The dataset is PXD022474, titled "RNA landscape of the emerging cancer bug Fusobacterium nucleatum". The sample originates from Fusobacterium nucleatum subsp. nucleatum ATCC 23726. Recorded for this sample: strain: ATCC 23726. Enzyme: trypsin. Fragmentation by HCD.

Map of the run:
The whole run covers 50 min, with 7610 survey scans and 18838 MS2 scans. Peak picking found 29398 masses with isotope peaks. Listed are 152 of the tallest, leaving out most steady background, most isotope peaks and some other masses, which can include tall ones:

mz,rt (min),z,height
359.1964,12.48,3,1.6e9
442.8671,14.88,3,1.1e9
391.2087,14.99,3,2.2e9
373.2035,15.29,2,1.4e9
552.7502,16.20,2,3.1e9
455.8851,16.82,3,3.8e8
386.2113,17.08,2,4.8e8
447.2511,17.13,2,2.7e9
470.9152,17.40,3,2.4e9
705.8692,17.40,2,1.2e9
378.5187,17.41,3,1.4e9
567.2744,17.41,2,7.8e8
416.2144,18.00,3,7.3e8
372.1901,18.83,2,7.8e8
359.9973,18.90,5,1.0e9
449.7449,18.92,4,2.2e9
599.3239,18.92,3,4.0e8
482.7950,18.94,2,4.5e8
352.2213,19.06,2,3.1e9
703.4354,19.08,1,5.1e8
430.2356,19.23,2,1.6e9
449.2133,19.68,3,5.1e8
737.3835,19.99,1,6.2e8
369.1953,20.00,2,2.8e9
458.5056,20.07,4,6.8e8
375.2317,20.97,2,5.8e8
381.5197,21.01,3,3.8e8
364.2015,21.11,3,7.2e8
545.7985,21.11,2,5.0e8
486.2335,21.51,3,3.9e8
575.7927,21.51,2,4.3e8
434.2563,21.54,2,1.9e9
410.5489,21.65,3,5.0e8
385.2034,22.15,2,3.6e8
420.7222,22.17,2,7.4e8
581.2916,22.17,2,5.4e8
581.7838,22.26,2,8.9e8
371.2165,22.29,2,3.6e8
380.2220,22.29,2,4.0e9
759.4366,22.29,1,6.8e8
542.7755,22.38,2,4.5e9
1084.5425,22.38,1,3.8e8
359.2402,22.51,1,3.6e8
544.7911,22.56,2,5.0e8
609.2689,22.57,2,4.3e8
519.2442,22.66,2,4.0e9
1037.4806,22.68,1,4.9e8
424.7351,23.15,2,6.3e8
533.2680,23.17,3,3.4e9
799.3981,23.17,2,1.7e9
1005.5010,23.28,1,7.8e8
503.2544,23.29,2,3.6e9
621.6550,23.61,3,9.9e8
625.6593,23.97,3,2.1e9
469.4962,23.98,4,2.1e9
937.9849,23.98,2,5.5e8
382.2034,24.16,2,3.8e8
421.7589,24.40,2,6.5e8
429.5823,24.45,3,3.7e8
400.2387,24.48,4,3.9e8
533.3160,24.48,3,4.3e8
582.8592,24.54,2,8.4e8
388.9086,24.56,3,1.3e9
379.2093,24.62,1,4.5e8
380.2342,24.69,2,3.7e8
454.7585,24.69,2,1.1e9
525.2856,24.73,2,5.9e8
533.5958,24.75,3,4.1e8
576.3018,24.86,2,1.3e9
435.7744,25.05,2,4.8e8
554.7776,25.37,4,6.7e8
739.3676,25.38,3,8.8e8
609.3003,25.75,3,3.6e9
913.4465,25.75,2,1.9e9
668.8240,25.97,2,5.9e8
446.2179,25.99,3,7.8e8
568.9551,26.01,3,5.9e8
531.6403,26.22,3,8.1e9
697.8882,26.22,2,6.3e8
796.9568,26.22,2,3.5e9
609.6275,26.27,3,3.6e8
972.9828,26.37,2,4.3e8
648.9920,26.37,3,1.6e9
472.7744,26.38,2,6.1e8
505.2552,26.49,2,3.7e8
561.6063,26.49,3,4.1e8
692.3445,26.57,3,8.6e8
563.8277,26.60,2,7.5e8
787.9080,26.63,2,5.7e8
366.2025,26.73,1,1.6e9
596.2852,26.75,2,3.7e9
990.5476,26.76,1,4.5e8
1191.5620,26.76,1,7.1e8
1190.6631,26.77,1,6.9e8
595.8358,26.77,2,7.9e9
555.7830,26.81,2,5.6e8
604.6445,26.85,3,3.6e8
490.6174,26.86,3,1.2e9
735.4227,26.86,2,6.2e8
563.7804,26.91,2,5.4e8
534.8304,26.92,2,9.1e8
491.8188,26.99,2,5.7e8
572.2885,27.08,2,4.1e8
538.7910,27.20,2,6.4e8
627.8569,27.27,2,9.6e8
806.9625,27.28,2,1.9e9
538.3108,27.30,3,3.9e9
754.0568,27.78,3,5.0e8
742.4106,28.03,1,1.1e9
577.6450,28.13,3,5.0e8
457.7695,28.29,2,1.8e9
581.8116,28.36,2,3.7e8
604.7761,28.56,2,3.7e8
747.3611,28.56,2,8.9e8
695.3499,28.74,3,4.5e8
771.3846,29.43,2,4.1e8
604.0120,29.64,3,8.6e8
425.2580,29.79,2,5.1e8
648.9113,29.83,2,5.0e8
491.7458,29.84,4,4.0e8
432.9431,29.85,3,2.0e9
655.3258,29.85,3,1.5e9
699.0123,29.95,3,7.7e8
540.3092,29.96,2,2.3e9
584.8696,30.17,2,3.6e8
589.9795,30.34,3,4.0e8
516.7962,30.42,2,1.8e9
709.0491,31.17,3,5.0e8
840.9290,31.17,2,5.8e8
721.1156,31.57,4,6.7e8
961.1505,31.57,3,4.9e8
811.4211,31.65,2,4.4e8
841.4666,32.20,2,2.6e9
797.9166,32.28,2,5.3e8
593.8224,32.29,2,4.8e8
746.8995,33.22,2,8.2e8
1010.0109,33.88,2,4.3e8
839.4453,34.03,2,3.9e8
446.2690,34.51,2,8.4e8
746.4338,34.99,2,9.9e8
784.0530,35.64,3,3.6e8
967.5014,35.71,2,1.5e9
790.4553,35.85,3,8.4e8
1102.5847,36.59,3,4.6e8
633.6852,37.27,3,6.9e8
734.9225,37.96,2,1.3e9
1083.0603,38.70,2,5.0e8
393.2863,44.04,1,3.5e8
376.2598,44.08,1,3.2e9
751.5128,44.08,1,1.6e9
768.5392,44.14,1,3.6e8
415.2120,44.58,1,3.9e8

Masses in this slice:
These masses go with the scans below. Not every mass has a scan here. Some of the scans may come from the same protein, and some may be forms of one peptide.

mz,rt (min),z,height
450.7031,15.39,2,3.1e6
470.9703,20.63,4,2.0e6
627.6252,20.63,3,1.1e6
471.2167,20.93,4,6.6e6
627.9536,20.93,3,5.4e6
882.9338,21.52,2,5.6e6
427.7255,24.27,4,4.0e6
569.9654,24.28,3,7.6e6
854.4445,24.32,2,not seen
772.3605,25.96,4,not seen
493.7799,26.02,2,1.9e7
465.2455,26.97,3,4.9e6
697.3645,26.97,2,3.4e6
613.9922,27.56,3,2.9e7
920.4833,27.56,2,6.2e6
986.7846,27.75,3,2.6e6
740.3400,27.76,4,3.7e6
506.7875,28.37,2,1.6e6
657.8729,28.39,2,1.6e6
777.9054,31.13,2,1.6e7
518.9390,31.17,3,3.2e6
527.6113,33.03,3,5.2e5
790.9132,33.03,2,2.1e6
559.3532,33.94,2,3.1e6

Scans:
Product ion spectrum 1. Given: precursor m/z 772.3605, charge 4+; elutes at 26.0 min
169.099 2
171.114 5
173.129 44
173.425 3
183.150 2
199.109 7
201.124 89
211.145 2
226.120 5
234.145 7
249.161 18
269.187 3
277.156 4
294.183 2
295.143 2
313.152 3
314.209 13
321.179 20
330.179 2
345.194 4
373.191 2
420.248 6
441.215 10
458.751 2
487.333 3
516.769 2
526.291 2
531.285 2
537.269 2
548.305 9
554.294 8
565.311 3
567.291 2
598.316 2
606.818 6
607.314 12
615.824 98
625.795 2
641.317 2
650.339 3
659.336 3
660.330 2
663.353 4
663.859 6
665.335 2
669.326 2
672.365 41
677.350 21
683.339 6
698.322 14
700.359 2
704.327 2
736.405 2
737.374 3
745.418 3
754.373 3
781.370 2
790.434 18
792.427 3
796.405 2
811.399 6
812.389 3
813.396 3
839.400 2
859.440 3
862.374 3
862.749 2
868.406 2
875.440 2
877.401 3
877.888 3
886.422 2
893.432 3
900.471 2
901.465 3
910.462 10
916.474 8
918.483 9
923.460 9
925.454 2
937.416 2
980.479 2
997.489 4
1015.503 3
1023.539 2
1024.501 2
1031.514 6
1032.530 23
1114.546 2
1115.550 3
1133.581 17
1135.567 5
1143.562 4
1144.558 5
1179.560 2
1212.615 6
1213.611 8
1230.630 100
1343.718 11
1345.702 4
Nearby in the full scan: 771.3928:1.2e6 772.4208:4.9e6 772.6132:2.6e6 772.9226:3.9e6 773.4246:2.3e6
Peak labels: -
Suggested sequence: unidentified
Seems to contain ions of: TVLPTNQIEQVSSK [z=2] - b2 201.124, y2 234.145, b3 314.209, y3 321.179, y4 420.248, y5 548.305, y6 677.350, y7 790.434, y8 918.483, y9 1032.530, y10 1133.581, y11 1230.630, y12 1343.718

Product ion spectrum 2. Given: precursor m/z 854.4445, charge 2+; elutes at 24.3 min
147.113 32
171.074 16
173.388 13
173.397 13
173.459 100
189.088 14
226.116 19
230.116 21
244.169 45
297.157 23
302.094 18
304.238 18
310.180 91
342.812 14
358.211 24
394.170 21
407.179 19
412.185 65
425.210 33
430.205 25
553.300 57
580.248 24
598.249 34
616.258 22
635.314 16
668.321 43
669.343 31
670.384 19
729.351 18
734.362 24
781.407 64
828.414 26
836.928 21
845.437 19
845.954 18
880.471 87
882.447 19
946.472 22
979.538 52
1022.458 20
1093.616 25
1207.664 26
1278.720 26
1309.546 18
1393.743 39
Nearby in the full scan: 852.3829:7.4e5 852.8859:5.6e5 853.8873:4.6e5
Peak labels:
147.113	y1
297.157	b3-H2O
310.180	y2
412.185	b4-H2O
425.210	y3
553.300	y4
598.249	b6-H2O
616.258	b6
668.321	y5
729.351	b7
781.407	y6
828.414	b8
845.437	p-H2O++
880.471	y7
979.538	y8
1207.664	y10
1393.743	y12
Suggested sequence: EGKDADLVVLDKDYK [secure, 99%]
Protein: N-acetylglucosamine-6-phosphate deacetylase (nagA, D5RCG4)

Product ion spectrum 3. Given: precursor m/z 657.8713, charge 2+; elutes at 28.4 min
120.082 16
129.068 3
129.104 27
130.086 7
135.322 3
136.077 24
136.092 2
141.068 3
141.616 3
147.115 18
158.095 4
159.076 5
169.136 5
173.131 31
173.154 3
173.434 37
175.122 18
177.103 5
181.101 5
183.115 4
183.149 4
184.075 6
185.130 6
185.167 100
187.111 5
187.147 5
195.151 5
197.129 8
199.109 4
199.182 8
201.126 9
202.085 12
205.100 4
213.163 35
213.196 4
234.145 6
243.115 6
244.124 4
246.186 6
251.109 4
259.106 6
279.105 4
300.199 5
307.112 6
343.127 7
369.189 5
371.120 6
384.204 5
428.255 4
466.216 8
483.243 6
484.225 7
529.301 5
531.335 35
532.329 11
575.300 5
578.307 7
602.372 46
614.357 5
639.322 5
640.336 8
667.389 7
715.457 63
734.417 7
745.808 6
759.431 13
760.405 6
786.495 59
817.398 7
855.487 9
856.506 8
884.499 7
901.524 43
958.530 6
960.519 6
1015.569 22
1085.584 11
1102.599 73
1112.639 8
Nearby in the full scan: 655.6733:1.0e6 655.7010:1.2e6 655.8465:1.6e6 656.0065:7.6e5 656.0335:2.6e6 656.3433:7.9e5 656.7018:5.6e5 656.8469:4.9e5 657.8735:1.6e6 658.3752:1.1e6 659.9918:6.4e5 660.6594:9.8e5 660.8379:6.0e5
Peak labels:
129.068	int. AG
158.095	y1-NH3
175.122	y1
184.075	int. SN-H2O
185.130	int. AL
185.167	a2
187.111	int. VS
195.151	b2-H2O
202.085	int. SN
213.163	b2
300.199	b3
531.335	y5
602.372	y6
715.457	y7
786.495	y8
884.499	y9-NH3
901.524	y9
1015.569	y10
1085.584	y11-NH3
1102.599	y11
Suggested sequence: LVSNN[Deamidated]ALAGSVLR [secure, 99%]
Protein: N-acetylglucosamine-6-phosphate deacetylase (nagA, D5RCG4)

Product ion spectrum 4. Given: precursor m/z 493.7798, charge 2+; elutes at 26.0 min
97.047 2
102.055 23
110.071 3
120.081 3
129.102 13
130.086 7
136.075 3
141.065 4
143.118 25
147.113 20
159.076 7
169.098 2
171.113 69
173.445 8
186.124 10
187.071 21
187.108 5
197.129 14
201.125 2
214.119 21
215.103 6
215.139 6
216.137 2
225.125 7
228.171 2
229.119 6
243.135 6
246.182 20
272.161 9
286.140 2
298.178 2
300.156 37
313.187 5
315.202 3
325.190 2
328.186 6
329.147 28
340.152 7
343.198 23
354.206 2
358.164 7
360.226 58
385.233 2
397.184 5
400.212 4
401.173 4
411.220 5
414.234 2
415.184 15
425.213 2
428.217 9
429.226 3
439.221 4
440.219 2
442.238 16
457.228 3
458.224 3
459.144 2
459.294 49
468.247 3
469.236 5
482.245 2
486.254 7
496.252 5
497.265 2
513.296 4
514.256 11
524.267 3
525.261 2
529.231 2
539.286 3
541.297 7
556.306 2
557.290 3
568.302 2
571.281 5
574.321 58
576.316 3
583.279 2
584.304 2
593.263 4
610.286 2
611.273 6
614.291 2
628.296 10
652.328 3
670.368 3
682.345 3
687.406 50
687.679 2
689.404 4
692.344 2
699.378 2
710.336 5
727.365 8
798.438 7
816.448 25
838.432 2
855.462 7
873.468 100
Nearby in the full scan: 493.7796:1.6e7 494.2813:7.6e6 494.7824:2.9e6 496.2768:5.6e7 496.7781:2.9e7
Peak labels:
102.055	E immonium
129.102	y1-H2O
130.086	y1-NH3
143.118	a2
147.113	y1
159.076	int. GE-CO
171.113	b2
186.124	int. VN-CO
187.071	int. GE
187.108	int. DV-CO
201.125	int. LD-CO
214.119	int. VN
215.103	int. DV
215.139	int. EL-CO
225.125	int. EL-H2O
228.171	y2-H2O
229.119	int. LD
243.135	int. EL
246.182	y2
272.161	a3
300.156	b3
313.187	int. VNV
328.186	int. LDV
329.147	int. DVN
340.152	int. ELD-H2O
343.198	y3-NH3
358.164	int. ELD
360.226	y3
400.212	y7-NH3++
415.184	int. GELD
428.217	int. DVNV
457.228	int. ELDV
459.294	y4
556.306	y5-H2O
557.290	y5-NH3
574.321	y5
687.406	y6
798.438	y7-H2O
816.448	y7
855.462	y8-H2O
873.468	y8
Suggested sequence: LGELDVNVK [secure, 99%]
Protein: N-acetylglucosamine-6-phosphate deacetylase (nagA, D5RCG4)

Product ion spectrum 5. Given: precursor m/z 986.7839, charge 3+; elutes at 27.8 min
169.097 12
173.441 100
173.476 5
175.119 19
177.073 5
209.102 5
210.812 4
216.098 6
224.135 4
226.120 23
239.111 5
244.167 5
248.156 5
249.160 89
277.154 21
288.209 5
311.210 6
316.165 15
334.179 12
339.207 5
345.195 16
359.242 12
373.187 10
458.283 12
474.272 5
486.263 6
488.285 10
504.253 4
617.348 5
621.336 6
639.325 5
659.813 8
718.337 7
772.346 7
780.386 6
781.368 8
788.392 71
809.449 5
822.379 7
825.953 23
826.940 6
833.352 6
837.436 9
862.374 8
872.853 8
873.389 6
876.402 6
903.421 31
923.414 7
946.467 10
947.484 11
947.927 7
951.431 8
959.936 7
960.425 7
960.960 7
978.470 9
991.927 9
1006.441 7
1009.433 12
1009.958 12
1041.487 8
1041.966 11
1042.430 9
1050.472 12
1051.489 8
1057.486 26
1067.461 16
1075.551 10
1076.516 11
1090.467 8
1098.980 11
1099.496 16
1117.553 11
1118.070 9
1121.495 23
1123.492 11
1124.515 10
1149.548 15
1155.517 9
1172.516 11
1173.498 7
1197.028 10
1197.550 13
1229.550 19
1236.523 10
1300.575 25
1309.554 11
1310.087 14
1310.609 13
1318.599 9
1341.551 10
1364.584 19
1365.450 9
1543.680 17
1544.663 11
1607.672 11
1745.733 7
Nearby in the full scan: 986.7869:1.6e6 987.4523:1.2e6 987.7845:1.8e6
Peak labels:
175.119	y1
226.120	int. GPA
249.160	a2
277.154	b2
288.209	y2
316.165	b3-H2O
334.179	b3
339.207	int. LGPA
359.242	y3
373.187	int. GPAF
488.285	y4
788.392	y7
872.853	y17++
903.421	y8
991.927	y19++
1050.472	y9
1090.467	y21-NH3++
1098.980	y21++
1121.495	y10
1155.517	y22++
1236.523	y11
1300.575	b25++
1364.584	y13
1543.680	y16-CH4SO
1607.672	y16
Suggested sequence: YLGPAFIDVHTHGADGADAM[Oxidation]DGNEEALR [secure, 99%]
Protein: N-acetylglucosamine-6-phosphate deacetylase (nagA, D5RCG4)

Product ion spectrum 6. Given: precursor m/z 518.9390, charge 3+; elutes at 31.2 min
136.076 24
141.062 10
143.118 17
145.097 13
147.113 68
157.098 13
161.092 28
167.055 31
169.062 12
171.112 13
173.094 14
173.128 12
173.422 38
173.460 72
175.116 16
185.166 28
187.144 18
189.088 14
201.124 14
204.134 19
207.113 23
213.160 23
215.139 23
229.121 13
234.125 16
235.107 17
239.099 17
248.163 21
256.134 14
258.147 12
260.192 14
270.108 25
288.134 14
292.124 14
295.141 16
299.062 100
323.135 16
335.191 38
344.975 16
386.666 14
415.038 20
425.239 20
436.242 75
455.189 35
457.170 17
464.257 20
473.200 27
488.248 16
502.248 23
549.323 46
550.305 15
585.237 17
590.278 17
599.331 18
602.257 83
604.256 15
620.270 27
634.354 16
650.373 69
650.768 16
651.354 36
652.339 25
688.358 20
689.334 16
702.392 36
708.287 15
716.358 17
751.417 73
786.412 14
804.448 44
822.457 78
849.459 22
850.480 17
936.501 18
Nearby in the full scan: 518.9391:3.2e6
Peak labels:
147.113	y1
169.062	b2-H2O
248.163	y2
270.108	b3-H2O
335.191	y3
436.242	y4
455.189	b5-H2O
473.200	b5
549.323	y5
602.257	b6-H2O
620.270	b6
634.354	y12++
650.373	y6
751.417	y7
804.448	y8-H2O
822.457	y8
Suggested sequence: EGTANFLATTLTSTK [secure, 99%]
Protein: N-acetylglucosamine-6-phosphate deacetylase (nagA, D5RCG4)

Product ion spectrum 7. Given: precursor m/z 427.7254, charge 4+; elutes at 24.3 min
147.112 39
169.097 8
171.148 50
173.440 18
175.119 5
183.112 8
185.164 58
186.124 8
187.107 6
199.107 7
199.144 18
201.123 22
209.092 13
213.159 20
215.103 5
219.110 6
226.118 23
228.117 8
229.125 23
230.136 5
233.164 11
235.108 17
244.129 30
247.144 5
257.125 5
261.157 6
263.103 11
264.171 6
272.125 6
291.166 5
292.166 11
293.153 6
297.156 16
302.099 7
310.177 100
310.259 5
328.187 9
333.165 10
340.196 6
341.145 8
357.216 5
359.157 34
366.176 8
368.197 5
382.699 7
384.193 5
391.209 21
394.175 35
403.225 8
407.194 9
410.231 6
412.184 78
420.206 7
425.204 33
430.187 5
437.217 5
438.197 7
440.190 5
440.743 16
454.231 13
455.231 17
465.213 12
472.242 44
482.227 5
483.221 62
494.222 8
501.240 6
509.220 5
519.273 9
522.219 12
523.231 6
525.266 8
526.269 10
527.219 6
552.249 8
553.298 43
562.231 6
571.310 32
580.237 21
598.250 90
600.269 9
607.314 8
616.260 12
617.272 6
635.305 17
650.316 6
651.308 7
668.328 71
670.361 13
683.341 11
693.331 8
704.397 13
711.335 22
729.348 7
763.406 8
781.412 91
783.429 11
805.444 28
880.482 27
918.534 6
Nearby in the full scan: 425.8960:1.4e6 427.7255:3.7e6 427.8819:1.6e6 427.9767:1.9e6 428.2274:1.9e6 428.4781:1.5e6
The same neutral mass as scan 2, in a different charge state and at about the same time. Shared peaks include that scan's b7, y1, y2, y3, y4, y5, y6 and y7.
Peak labels:
147.112	y1
171.148	int. VV-CO
185.164	int. LV-CO
186.124	int. GK
199.144	int. VV
213.159	int. LV
244.129	int. KD
292.166	y2-H2O
293.153	y2-NH3
297.156	b3-H2O
302.099	int. DAD
310.177	y2
328.187	int. DLV
357.216	int. LDK
359.157	int. DKD
382.699	y6-NH3++
391.209	y6++
403.225	y10+++
407.194	y3-H2O
412.184	b4-H2O
425.204	y3
440.743	y7++
472.242	int. LDKD
483.221	b5-H2O
522.219	int. DKDY
553.298	y4
598.250	b6-H2O
616.260	b6
650.316	y5-H2O
651.308	y5-NH3
668.328	y5
711.335	b7-H2O
729.348	b7
763.406	y6-H2O
781.412	y6
880.482	y7
Suggested sequence: EGKDADLVVLDKDYK [secure, 99%]
Protein: N-acetylglucosamine-6-phosphate deacetylase (nagA, D5RCG4)

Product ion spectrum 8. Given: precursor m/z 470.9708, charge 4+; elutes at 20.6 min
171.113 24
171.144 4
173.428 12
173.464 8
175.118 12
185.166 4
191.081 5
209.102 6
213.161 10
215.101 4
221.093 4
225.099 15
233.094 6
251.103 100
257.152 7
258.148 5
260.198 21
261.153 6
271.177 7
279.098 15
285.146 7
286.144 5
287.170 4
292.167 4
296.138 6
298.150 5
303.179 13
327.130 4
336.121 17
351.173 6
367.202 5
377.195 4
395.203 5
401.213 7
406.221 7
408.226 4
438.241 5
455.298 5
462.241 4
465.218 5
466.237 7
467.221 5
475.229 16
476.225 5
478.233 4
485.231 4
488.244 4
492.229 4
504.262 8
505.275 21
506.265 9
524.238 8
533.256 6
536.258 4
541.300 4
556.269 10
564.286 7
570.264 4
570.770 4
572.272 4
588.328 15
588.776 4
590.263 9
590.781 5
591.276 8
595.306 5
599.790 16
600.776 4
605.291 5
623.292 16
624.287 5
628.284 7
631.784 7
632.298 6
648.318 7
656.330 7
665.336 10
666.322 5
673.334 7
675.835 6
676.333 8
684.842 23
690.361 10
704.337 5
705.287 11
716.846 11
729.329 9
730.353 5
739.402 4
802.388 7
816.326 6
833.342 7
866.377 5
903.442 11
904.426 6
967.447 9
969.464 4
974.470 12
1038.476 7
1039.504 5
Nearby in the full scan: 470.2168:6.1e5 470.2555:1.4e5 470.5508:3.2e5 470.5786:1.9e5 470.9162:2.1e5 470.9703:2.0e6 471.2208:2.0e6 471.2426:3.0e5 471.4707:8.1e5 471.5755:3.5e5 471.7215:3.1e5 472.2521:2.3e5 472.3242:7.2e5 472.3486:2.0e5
Peak labels:
171.113	b2
258.148	a3
286.144	b3
351.173	y3
465.218	y4
478.233	y13+++
564.286	y5-CH4SO
599.790	y11-CH4SO++
628.284	y5
631.784	y11++
665.336	y6-CH4SO
684.842	y13-CH4SO++
716.846	y13++
729.329	y6
802.388	y7-CH4SO
866.377	y7
903.442	y8-CH4SO
967.447	y8
1038.476	y9
Suggested sequence: AVDYGLSHATHTYNGM[Oxidation]K [probable, 90%]
Protein: N-acetylglucosamine-6-phosphate deacetylase (nagA, D5RCG4)

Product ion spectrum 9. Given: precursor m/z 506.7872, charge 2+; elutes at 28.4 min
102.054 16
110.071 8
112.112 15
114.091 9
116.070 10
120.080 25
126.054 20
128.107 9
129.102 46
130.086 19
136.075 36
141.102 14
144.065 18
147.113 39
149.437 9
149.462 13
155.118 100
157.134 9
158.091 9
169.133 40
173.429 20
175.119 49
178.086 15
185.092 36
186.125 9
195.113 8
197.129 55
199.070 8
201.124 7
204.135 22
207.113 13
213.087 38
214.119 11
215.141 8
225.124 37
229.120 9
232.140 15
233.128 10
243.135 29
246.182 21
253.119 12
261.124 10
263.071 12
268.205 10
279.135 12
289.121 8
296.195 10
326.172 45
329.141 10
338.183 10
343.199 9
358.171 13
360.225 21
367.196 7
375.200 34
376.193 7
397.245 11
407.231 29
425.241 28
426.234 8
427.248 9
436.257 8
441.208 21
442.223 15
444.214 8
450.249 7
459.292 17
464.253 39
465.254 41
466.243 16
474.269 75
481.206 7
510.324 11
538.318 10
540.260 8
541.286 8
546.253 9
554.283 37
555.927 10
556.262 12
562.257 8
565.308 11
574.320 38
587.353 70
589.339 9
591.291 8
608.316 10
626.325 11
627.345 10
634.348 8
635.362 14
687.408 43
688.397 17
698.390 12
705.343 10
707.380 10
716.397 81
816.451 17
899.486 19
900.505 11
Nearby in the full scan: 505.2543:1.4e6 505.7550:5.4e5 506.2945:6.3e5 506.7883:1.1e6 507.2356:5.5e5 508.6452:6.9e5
Peak labels: -
Suggested sequence: no reliable match

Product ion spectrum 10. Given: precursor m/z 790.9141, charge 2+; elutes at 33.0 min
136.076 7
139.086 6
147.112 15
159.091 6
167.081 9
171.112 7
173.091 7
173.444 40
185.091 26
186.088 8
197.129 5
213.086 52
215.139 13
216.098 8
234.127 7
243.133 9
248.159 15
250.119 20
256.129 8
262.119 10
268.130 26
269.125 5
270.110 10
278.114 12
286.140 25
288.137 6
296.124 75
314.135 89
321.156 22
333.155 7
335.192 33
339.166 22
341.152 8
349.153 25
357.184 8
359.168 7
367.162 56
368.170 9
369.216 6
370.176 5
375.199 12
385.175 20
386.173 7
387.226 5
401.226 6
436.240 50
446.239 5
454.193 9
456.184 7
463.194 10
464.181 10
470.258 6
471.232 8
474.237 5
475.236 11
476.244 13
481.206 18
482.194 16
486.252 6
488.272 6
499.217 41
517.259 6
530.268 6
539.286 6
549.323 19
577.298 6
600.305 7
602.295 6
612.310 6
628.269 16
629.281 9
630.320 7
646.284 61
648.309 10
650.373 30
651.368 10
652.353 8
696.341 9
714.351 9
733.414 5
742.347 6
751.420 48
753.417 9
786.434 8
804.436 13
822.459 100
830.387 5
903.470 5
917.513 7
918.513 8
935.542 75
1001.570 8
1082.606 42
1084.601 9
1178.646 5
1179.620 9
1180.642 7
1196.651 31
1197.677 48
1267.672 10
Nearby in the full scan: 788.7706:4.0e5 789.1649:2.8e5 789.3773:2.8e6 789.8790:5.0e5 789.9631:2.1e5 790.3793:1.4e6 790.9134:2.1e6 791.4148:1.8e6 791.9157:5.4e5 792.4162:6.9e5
Relative to scan 6, this peptide measures about 26.02 Da heavier. Recurring here: that scan's y1, y2, y3, y4, y5, y6, y7 and y8. Moved by the same mass: that scan's b5 to 499.217, b6 to 646.284.
Peak labels:
147.112	y1
173.091	int. TA
185.091	a2
186.088	int. AN
197.129	int. TL-H2O
213.086	b2
215.139	int. TL
248.159	y2
262.119	int. NF
286.140	a3
296.124	b3-H2O
314.135	b3
333.155	int. ANF
335.192	y3
367.162	b4-H2O
375.199	int. NFL
385.175	b4
387.226	int. LATT
436.240	y4
446.239	int. ANFL
481.206	b5-H2O
482.194	b5-NH3
499.217	b5
549.323	y5
628.269	b6-H2O
646.284	b6
650.373	y6
733.414	y7-H2O
742.347	b7-NH3
751.420	y7
804.436	y8-H2O
822.459	y8
918.513	y9-NH3
935.542	y9
1082.606	y10
1178.646	y11-H2O
1179.620	y11-NH3
1196.651	y11
1267.672	y12
Suggested sequence: [Delta:H(2)C(2)]-EGTANFLATTLTSTK [probable, 90%]
Protein: N-acetylglucosamine-6-phosphate deacetylase (nagA, D5RCG4)

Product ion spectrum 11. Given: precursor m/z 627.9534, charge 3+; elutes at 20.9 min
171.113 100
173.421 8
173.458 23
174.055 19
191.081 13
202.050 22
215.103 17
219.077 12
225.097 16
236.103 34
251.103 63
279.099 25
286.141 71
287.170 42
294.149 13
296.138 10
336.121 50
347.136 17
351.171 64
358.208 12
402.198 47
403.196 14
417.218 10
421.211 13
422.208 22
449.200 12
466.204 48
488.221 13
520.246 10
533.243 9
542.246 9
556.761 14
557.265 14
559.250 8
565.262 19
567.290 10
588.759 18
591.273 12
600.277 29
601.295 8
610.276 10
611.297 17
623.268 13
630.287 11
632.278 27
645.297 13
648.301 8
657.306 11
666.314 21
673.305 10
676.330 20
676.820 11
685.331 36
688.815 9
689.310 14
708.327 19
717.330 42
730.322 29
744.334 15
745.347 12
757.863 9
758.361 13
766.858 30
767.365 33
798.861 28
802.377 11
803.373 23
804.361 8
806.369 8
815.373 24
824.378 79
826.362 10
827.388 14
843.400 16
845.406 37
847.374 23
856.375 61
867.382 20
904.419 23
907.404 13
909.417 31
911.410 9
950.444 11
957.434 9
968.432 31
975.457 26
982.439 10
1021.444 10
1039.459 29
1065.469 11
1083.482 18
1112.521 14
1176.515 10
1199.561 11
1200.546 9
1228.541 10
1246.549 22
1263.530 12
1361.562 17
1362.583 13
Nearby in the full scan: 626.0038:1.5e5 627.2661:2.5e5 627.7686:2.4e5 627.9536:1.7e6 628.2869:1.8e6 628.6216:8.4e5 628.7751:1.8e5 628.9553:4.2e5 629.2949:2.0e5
Compared with scan 8, the neutral mass is about 0.98 Da heavier. Recurring here: scan 8's b2, b3 and y3. Shifted by that mass: scan 8's y4 to 466.204, y6 to 730.322, y7 to 867.382, y8 to 968.432, y9 to 1039.459.
Peak labels:
171.113	b2
286.141	b3
294.149	y2
296.138	int. SHA
336.121	int. DYG
351.171	y3
402.198	y4-CH4SO
421.211	a4
422.208	b8++
449.200	b4
466.204	y4
488.221	b5-H2O
556.761	y10-CH4SO++
557.265	y10-CH4SO++ isotope
565.262	y5-CH4SO
588.759	y10++
600.277	y11-CH4SO++
601.295	b6-H2O
623.268	y11-H2O++
632.278	y11++
666.314	y6-CH4SO
685.331	y13-CH4SO++
688.815	y12++
708.327	y13-H2O++
717.330	y13++
730.322	y6
766.858	y14-CH4SO++
767.365	y14-CH4SO++ isotope
798.861	y14++
803.373	y7-CH4SO
824.378	y15-CH4SO++
843.400	b8
847.374	y15-H2O++
856.375	y15++
867.382	y7
904.419	y8-CH4SO
968.432	y8
975.457	y9-CH4SO
1021.444	y9-H2O
1039.459	y9
1112.521	y10-CH4SO
1176.515	y10
1263.530	y11
Suggested sequence: AVDYGLSHATHTYN[Deamidated]GM[Oxidation]K [secure, 99%]
Protein: N-acetylglucosamine-6-phosphate deacetylase (nagA, D5RCG4)

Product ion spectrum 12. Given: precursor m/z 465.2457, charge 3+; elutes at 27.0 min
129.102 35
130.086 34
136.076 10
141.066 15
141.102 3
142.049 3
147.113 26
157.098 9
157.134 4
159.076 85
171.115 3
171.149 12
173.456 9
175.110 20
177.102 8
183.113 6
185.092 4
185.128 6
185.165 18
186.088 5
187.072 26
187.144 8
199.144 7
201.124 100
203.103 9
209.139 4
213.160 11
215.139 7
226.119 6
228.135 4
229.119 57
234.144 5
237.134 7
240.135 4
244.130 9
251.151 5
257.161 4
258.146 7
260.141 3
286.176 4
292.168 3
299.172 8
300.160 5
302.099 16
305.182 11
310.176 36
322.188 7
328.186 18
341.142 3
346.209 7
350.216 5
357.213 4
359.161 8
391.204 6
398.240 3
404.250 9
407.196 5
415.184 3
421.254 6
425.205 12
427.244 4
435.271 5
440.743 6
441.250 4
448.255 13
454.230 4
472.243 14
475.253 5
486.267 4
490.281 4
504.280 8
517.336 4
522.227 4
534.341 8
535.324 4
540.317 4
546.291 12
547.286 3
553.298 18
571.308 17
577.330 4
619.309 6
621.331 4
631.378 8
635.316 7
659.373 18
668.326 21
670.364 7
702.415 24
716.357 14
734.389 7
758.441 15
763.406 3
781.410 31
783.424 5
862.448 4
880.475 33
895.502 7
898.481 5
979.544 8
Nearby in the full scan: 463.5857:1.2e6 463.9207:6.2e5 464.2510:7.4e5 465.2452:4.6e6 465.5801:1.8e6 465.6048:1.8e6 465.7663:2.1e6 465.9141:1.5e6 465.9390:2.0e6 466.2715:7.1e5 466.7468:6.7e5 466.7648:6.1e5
Compared with scan 7, the neutral mass is about 314.16 Da lighter. The peaks in common include that scan's y2, y3, y4, y5, y6, y6++, y7 and y7++. Moved by the same mass: scan 7's b6 to 302.099 (b3 here), b7 to 415.184 (b4 here).
Peak labels:
129.102	y1-H2O
130.086	y1-NH3
136.076	Y immonium
147.113	y1
159.076	a2
187.072	b2
292.168	y2-H2O
302.099	b3
310.176	y2
328.186	int. DLV
357.213	int. LDK
391.204	y6++
407.196	y3-H2O
415.184	b4
425.205	y3
440.743	y7++
472.243	int. LDKD
490.281	y8++
553.298	y4
668.326	y5
763.406	y6-H2O
781.410	y6
880.475	y7
979.544	y8
Suggested sequence: DADLVVLDKDYK [secure, 99%]
Protein: N-acetylglucosamine-6-phosphate deacetylase (nagA, D5RCG4)
Looks chimeric with: TTLALHVIAEAQK [z=3] - b2 203.103, y3 346.209, y4 475.253, y5 546.291, y6 659.373, y7 758.441, y8 895.502

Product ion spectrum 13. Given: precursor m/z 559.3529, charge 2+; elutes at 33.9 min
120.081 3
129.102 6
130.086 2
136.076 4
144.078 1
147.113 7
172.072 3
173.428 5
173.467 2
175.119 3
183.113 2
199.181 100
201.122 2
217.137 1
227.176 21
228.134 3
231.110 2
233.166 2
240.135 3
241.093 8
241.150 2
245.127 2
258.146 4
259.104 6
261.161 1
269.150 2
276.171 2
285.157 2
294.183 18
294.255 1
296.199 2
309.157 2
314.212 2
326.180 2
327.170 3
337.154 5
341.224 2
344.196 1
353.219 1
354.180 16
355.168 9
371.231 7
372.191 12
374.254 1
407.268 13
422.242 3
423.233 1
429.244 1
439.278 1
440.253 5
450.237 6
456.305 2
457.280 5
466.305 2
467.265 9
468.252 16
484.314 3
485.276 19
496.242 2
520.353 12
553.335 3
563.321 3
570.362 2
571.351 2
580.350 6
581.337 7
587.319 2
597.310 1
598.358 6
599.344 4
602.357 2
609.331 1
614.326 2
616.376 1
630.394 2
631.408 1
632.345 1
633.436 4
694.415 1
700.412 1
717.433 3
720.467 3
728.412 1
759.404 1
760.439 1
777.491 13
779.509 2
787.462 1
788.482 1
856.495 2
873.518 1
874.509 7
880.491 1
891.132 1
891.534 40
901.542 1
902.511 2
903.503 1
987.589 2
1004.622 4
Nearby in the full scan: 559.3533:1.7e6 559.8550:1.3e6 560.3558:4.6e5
Peak labels:
120.081	F immonium
129.102	y1-H2O
130.086	y1-NH3
144.078	int. NG-CO
147.113	y1
172.072	int. NG
183.113	int. SI-H2O
199.181	a2
201.122	int. SI
227.176	b2
228.134	int. IN
233.166	int. IF-CO
240.135	int. GSI-H2O
241.093	int. NGS-H2O
258.146	int. GSI
259.104	int. NGS
261.161	int. IF
276.171	y2-H2O
285.157	int. ING
294.183	y2
341.224	b3
371.231	int. GSIL
372.191	int. INGS
407.268	y3
457.280	a5
467.265	b5-H2O
468.252	b5-NH3
485.276	b5
520.353	y4
570.362	a6
580.350	b6-H2O
581.337	b6-NH3
598.358	b6
633.436	y5
694.415	b7-NH3
720.467	y6
777.491	y7
873.518	y8-H2O
874.509	y8-NH3
891.534	y8
987.589	y9-NH3
1004.622	y9
Suggested sequence: LINGSILIFK [secure, 99%]
Protein: N-acetylglucosamine-6-phosphate deacetylase (nagA, D5RCG4)

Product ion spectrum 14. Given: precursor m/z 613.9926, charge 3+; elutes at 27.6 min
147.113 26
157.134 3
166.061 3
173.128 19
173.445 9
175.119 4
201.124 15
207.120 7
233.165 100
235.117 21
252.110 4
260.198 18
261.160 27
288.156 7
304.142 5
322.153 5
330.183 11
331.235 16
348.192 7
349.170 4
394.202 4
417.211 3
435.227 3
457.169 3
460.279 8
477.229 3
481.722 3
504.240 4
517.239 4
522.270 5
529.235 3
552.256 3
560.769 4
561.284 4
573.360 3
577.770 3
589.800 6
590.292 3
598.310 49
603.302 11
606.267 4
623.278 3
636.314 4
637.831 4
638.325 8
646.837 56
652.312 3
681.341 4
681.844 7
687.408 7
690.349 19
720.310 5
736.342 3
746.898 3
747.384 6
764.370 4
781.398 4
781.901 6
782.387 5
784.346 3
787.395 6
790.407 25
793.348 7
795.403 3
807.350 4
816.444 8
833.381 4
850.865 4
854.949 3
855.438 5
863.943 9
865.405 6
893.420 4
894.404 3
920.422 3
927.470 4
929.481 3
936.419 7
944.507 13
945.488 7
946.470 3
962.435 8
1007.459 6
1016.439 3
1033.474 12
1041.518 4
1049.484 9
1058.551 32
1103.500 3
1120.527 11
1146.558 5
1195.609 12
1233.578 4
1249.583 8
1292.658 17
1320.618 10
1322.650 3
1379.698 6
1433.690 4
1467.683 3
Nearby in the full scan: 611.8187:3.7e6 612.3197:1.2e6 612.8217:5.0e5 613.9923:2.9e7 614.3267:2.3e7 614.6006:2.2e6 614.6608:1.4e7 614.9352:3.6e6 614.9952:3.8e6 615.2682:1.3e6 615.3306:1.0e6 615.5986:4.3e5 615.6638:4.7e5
Peak labels:
147.113	y1
173.128	int. SI-CO
201.124	int. SI
233.165	a2
252.110	int. HN
260.198	y2
261.160	b2
288.156	int. SIS
304.142	int. SPH-H2O
322.153	int. SPH
330.183	b3-H2O
331.235	y3
348.192	b3
435.227	int. FSIS
460.279	y4
573.360	y5
589.800	y10-NH3++
598.310	y10++
606.267	int. PHNQE
637.831	y11-H2O++
638.325	y11-NH3++
646.837	y11++
681.341	y12-H2O++
681.844	b12-H2O++
687.408	y6
690.349	y12++
720.310	int. PHNQEN
746.898	y13++
781.398	y14-H2O++
781.901	y14-NH3++
782.387	b14-NH3++
790.407	y14++
816.444	y7
854.949	y15-H2O++
855.438	y15-NH3++
863.943	y15++
927.470	y8-NH3
944.507	y8
1041.518	y9-NH3
1058.551	y9
1195.609	y10
1249.583	b11-H2O
1292.658	y11
1379.698	y12
Suggested sequence: LFSISPHNQENLEAIK [secure, 99%]
Protein: N-acetylglucosamine-6-phosphate deacetylase (nagA, D5RCG4)

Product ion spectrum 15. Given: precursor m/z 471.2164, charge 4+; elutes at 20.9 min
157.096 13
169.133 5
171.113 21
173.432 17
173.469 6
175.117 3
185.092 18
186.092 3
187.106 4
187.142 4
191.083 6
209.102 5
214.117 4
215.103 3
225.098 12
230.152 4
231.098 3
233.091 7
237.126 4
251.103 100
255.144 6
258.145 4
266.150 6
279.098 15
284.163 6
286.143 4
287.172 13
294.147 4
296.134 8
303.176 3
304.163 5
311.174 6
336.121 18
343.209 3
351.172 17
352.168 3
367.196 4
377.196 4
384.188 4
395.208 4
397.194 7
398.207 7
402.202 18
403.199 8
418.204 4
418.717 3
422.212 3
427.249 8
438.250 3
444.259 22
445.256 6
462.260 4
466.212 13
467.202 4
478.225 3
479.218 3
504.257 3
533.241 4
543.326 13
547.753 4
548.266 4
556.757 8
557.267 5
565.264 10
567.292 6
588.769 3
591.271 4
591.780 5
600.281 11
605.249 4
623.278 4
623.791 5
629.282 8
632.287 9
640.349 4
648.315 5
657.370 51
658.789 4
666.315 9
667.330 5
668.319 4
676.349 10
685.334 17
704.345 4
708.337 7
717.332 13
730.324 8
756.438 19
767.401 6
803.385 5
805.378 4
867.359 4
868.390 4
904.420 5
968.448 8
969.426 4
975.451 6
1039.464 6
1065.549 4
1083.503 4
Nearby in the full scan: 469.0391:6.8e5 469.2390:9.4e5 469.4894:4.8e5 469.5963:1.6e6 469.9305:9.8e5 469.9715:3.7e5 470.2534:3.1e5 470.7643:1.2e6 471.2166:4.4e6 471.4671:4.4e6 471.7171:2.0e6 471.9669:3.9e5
The same neutral mass as scan 11, at another charge and at about the same time. Recurring here: that scan's b8++, y2, y3, y6, y9, y10++, y11++ and y13++.
Peak labels:
171.113	b2
230.152	y2-CH4SO
258.145	a3
286.143	b3
287.172	y3-CH4SO
294.147	y2
351.172	y3
402.202	y4-CH4SO
422.212	b8++
565.264	y5-CH4SO
588.769	y10++
600.281	y11-CH4SO++
623.278	y11-H2O++
632.287	y11++
666.315	y6-CH4SO
685.334	y13-CH4SO++
708.337	y13-H2O++
717.332	y13++
730.324	y6
867.359	y7
868.390	b16++
904.420	y8-CH4SO
1039.464	y9
Suggested sequence: AVDYGLSHATHTYN[Deamidated]GM[Oxidation]K [favoured, 80%]
Protein: N-acetylglucosamine-6-phosphate deacetylase (nagA, D5RCG4), if the peptide is right

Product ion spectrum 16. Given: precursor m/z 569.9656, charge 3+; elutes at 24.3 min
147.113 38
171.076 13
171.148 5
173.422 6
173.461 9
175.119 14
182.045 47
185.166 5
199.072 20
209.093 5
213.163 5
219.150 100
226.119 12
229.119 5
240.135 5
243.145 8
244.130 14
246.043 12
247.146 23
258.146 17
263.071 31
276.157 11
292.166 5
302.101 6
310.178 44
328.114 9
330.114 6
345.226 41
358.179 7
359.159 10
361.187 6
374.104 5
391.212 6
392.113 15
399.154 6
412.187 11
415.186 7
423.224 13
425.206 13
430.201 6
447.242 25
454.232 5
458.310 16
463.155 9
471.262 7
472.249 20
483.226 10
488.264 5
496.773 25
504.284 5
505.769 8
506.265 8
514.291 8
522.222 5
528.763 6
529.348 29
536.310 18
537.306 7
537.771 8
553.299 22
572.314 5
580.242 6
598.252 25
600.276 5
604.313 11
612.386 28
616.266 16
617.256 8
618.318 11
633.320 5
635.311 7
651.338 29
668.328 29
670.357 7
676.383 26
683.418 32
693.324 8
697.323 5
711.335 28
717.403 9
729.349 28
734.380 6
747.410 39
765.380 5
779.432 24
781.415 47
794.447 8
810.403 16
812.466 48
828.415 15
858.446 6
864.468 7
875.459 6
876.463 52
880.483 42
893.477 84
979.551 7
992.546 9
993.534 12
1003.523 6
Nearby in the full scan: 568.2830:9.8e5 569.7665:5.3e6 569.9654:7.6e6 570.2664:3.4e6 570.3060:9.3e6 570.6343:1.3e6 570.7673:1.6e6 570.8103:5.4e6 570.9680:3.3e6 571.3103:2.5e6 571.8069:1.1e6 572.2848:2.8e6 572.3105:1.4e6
The same neutral mass as scan 2, in a different charge state and at about the same time. Recurring here: scan 2's y1, y2, y3, y4, y5, y6, y7 and y8.
Peak labels:
147.113	y1
292.166	y2-H2O
302.101	int. DAD
310.178	y2
359.159	int. DKD
391.212	y6++
412.187	b4-H2O
415.186	int. DADL
425.206	y3
483.226	b5-H2O
522.222	int. DKDY
553.299	y4
598.252	b6-H2O
616.266	b6
668.328	y5
711.335	b7-H2O
729.349	b7
781.415	y6
810.403	b8-H2O
828.415	b8
880.483	y7
979.551	y8
Suggested sequence: EGKDADLVVLDKDYK [secure, 98%]
Protein: N-acetylglucosamine-6-phosphate deacetylase (nagA, D5RCG4)
Looks chimeric with: FVNKDLFEK [z=2] - b2 247.146, y2 276.157, b3 361.187, y3 423.224, y4 536.310, b5 604.313, y5 651.338, y6 779.432, b7 864.468, y7 893.477, y8 992.546

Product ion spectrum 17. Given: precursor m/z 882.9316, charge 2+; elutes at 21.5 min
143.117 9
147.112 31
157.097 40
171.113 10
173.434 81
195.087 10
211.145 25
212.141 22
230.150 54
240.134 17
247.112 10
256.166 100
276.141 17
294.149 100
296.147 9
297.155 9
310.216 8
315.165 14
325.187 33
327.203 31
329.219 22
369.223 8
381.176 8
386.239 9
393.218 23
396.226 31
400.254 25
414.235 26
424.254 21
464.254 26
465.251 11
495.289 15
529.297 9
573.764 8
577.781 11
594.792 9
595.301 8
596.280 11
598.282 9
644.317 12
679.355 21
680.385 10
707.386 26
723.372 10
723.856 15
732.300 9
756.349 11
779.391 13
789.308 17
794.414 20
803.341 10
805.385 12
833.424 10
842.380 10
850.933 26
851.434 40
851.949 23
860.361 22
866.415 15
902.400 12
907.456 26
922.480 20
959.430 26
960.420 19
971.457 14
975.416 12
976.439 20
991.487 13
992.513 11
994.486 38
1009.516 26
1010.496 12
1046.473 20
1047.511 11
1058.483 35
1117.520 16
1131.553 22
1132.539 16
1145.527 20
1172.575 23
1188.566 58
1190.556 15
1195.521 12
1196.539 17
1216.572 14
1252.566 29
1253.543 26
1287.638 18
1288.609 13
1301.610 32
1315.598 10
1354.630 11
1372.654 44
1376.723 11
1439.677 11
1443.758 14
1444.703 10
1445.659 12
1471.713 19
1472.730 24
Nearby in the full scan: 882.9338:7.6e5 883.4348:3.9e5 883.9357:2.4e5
Peak labels:
143.117	int. VA-CO
147.112	y1
157.097	b2
171.113	int. VA
195.087	int. GH
230.150	y2-CH4SO
247.112	int. VM[Oxidation]
256.166	b3
276.141	y2-H2O
294.149	y2
315.165	int. ASVG
327.203	b4
329.219	y3-CH4SO
386.239	a5
393.218	y3
396.226	b5-H2O
400.254	y4-CH4SO
414.235	b5
464.254	y4
495.289	b6-H2O
529.297	y5-CH4SO
577.781	b13-H2O++
598.282	y11++
707.386	b8
756.349	y6
779.391	y7-CH4SO
794.414	b9
833.424	b10-H2O
850.933	p-CH4SO++
851.434	b10
907.456	y9-CH4SO
922.480	b11
971.457	y9
991.487	b12-H2O
994.486	y10-CH4SO
1009.516	b12
1058.483	y10
1172.575	b13
1188.566	y12-CH4SO
1252.566	y12
1287.638	y13-CH4SO
1301.610	b14
1354.630	b15-H2O
1372.654	b15
1471.713	b16
Suggested sequence: GVVASVGHSGASYEAVM[Oxidation]K [secure, 99%]
Protein: N-acetylglucosamine-6-phosphate deacetylase (nagA, D5RCG4)

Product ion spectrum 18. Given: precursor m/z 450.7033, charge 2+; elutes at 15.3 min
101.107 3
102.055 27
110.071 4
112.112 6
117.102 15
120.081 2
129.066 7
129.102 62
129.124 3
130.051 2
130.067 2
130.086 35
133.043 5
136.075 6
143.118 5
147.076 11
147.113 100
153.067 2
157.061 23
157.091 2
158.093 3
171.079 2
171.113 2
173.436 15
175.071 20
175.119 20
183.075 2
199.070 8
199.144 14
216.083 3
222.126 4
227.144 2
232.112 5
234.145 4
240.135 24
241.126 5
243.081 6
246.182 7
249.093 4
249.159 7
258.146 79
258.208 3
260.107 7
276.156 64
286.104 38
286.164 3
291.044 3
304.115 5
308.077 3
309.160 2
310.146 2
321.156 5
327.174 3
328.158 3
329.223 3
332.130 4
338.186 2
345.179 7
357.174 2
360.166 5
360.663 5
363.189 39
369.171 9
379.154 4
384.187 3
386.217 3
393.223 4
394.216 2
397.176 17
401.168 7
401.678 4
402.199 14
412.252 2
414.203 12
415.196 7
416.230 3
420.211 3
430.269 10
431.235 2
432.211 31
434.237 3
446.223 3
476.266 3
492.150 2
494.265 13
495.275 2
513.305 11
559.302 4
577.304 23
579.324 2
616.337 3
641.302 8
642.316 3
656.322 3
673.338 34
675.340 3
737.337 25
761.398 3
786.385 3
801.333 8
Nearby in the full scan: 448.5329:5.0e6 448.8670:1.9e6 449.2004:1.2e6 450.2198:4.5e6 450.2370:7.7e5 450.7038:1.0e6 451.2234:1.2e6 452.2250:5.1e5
Peak labels:
101.107	K immonium
129.102	y1-H2O
130.086	y1-NH3
133.043	C(cam) immonium
147.113	y1
232.112	a2
246.182	y2
260.107	b2
321.156	y5++
369.171	y6-CH4SO++
379.154	a3
393.223	y3
401.168	y6++
430.269	y4-CH4SO
494.265	y4
577.304	y5-CH4SO
641.302	y5
737.337	y6-CH4SO
801.333	y6
Suggested sequence: VC[Carbamidomethyl]M[Oxidation]TM[Oxidation]VK [secure, 99%]
Protein: N-acetylglucosamine-6-phosphate deacetylase (nagA, D5RCG4)

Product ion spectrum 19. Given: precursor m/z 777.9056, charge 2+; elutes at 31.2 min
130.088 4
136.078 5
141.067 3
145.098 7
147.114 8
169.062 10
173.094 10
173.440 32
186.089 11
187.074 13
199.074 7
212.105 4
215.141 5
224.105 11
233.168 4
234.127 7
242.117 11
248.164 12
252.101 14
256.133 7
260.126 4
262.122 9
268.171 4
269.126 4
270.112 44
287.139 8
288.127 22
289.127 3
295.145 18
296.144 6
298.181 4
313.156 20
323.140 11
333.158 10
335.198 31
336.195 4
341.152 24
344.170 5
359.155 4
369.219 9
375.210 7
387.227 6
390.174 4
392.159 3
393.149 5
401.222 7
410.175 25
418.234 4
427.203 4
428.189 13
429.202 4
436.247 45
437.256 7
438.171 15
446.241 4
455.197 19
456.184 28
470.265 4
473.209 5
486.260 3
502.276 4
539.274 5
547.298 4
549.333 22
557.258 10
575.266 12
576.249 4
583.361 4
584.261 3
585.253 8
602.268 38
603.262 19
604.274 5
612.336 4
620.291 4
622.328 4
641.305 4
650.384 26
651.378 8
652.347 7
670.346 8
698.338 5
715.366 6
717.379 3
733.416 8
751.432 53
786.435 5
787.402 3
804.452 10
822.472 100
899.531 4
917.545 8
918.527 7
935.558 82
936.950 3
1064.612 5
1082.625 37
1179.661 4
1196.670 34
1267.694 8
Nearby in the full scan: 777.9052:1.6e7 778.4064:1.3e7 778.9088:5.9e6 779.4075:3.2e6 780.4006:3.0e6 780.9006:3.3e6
The same neutral mass as scan 6, at another charge and at about the same time. The peaks in common include that scan's y1, y2, y3, y4, y5, y6, y7 and y8.
Peak labels:
130.088	y1-NH3
145.098	int. TA-CO
147.114	y1
169.062	b2-H2O
173.094	int. TA
186.089	int. AN
187.074	b2
215.141	int. TL
234.127	int. NF-CO
248.164	y2
260.126	a3
262.122	int. NF
270.112	b3-H2O
287.139	int. TAN
288.127	b3
333.158	int. ANF
335.198	y3
341.152	b4-H2O
375.210	int. NFL
387.227	int. LATT
418.234	y4-H2O
436.247	y4
455.197	b5-H2O
456.184	b5-NH3
473.209	b5
549.333	y5
602.268	b6-H2O
650.384	y6
733.416	y7-H2O
751.432	y7
804.452	y8-H2O
822.472	y8
917.545	y9-H2O
918.527	y9-NH3
935.558	y9
1064.612	y10-H2O
1082.625	y10
1196.670	y11
1267.694	y12
Suggested sequence: EGTANFLATTLTSTK [secure, 99%]
Protein: N-acetylglucosamine-6-phosphate deacetylase (nagA, D5RCG4)

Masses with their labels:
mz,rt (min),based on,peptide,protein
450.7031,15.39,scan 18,VC[Carbamidomethyl]M[Oxidation]TM[Oxidation]VK,nagA
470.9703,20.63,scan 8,AVDYGLSHATHTYNGM[Oxidation]K,nagA
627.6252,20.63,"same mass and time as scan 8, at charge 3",AVDYGLSHATHTYNGM[Oxidation]K,nagA
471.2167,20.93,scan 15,AVDYGLSHATHTYN[Deamidated]GM[Oxidation]K (uncertain),"nagA, if the peptide is right"
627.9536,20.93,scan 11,AVDYGLSHATHTYN[Deamidated]GM[Oxidation]K,nagA
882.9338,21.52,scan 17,GVVASVGHSGASYEAVM[Oxidation]K,nagA
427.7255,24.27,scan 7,EGKDADLVVLDKDYK,nagA
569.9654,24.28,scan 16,EGKDADLVVLDKDYK,nagA
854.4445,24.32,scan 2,EGKDADLVVLDKDYK,nagA
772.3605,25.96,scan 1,unknown,-
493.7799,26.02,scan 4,LGELDVNVK,nagA
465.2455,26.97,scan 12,DADLVVLDKDYK,nagA
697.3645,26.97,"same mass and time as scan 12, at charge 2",DADLVVLDKDYK,nagA
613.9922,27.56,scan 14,LFSISPHNQENLEAIK,nagA
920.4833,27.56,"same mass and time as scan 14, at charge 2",LFSISPHNQENLEAIK,nagA
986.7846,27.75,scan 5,YLGPAFIDVHTHGADGADAM[Oxidation]DGNEEALR,nagA
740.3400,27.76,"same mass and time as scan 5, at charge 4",YLGPAFIDVHTHGADGADAM[Oxidation]DGNEEALR,nagA
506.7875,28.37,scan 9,unknown,-
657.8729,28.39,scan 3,LVSNN[Deamidated]ALAGSVLR,nagA
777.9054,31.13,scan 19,EGTANFLATTLTSTK,nagA
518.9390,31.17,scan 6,EGTANFLATTLTSTK,nagA
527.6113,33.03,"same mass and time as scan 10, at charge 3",[Delta:H(2)C(2)]-EGTANFLATTLTSTK,nagA
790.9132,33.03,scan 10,[Delta:H(2)C(2)]-EGTANFLATTLTSTK,nagA
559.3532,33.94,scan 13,LINGSILIFK,nagA

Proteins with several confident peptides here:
- Scans 2, 3, 4, 5, 6, 7, 8, 10, 11, 12, 13, 14, 16, 17, 18 and 19: 11 peptides of N-acetylglucosamine-6-phosphate deacetylase (nagA, D5RCG4). These scans cover residues 17-26, 54-81, 90-104, 171-186, 192-226, 292-300, 306-318 and 357-378 of its 386 residues. Scan 15 may belong here too.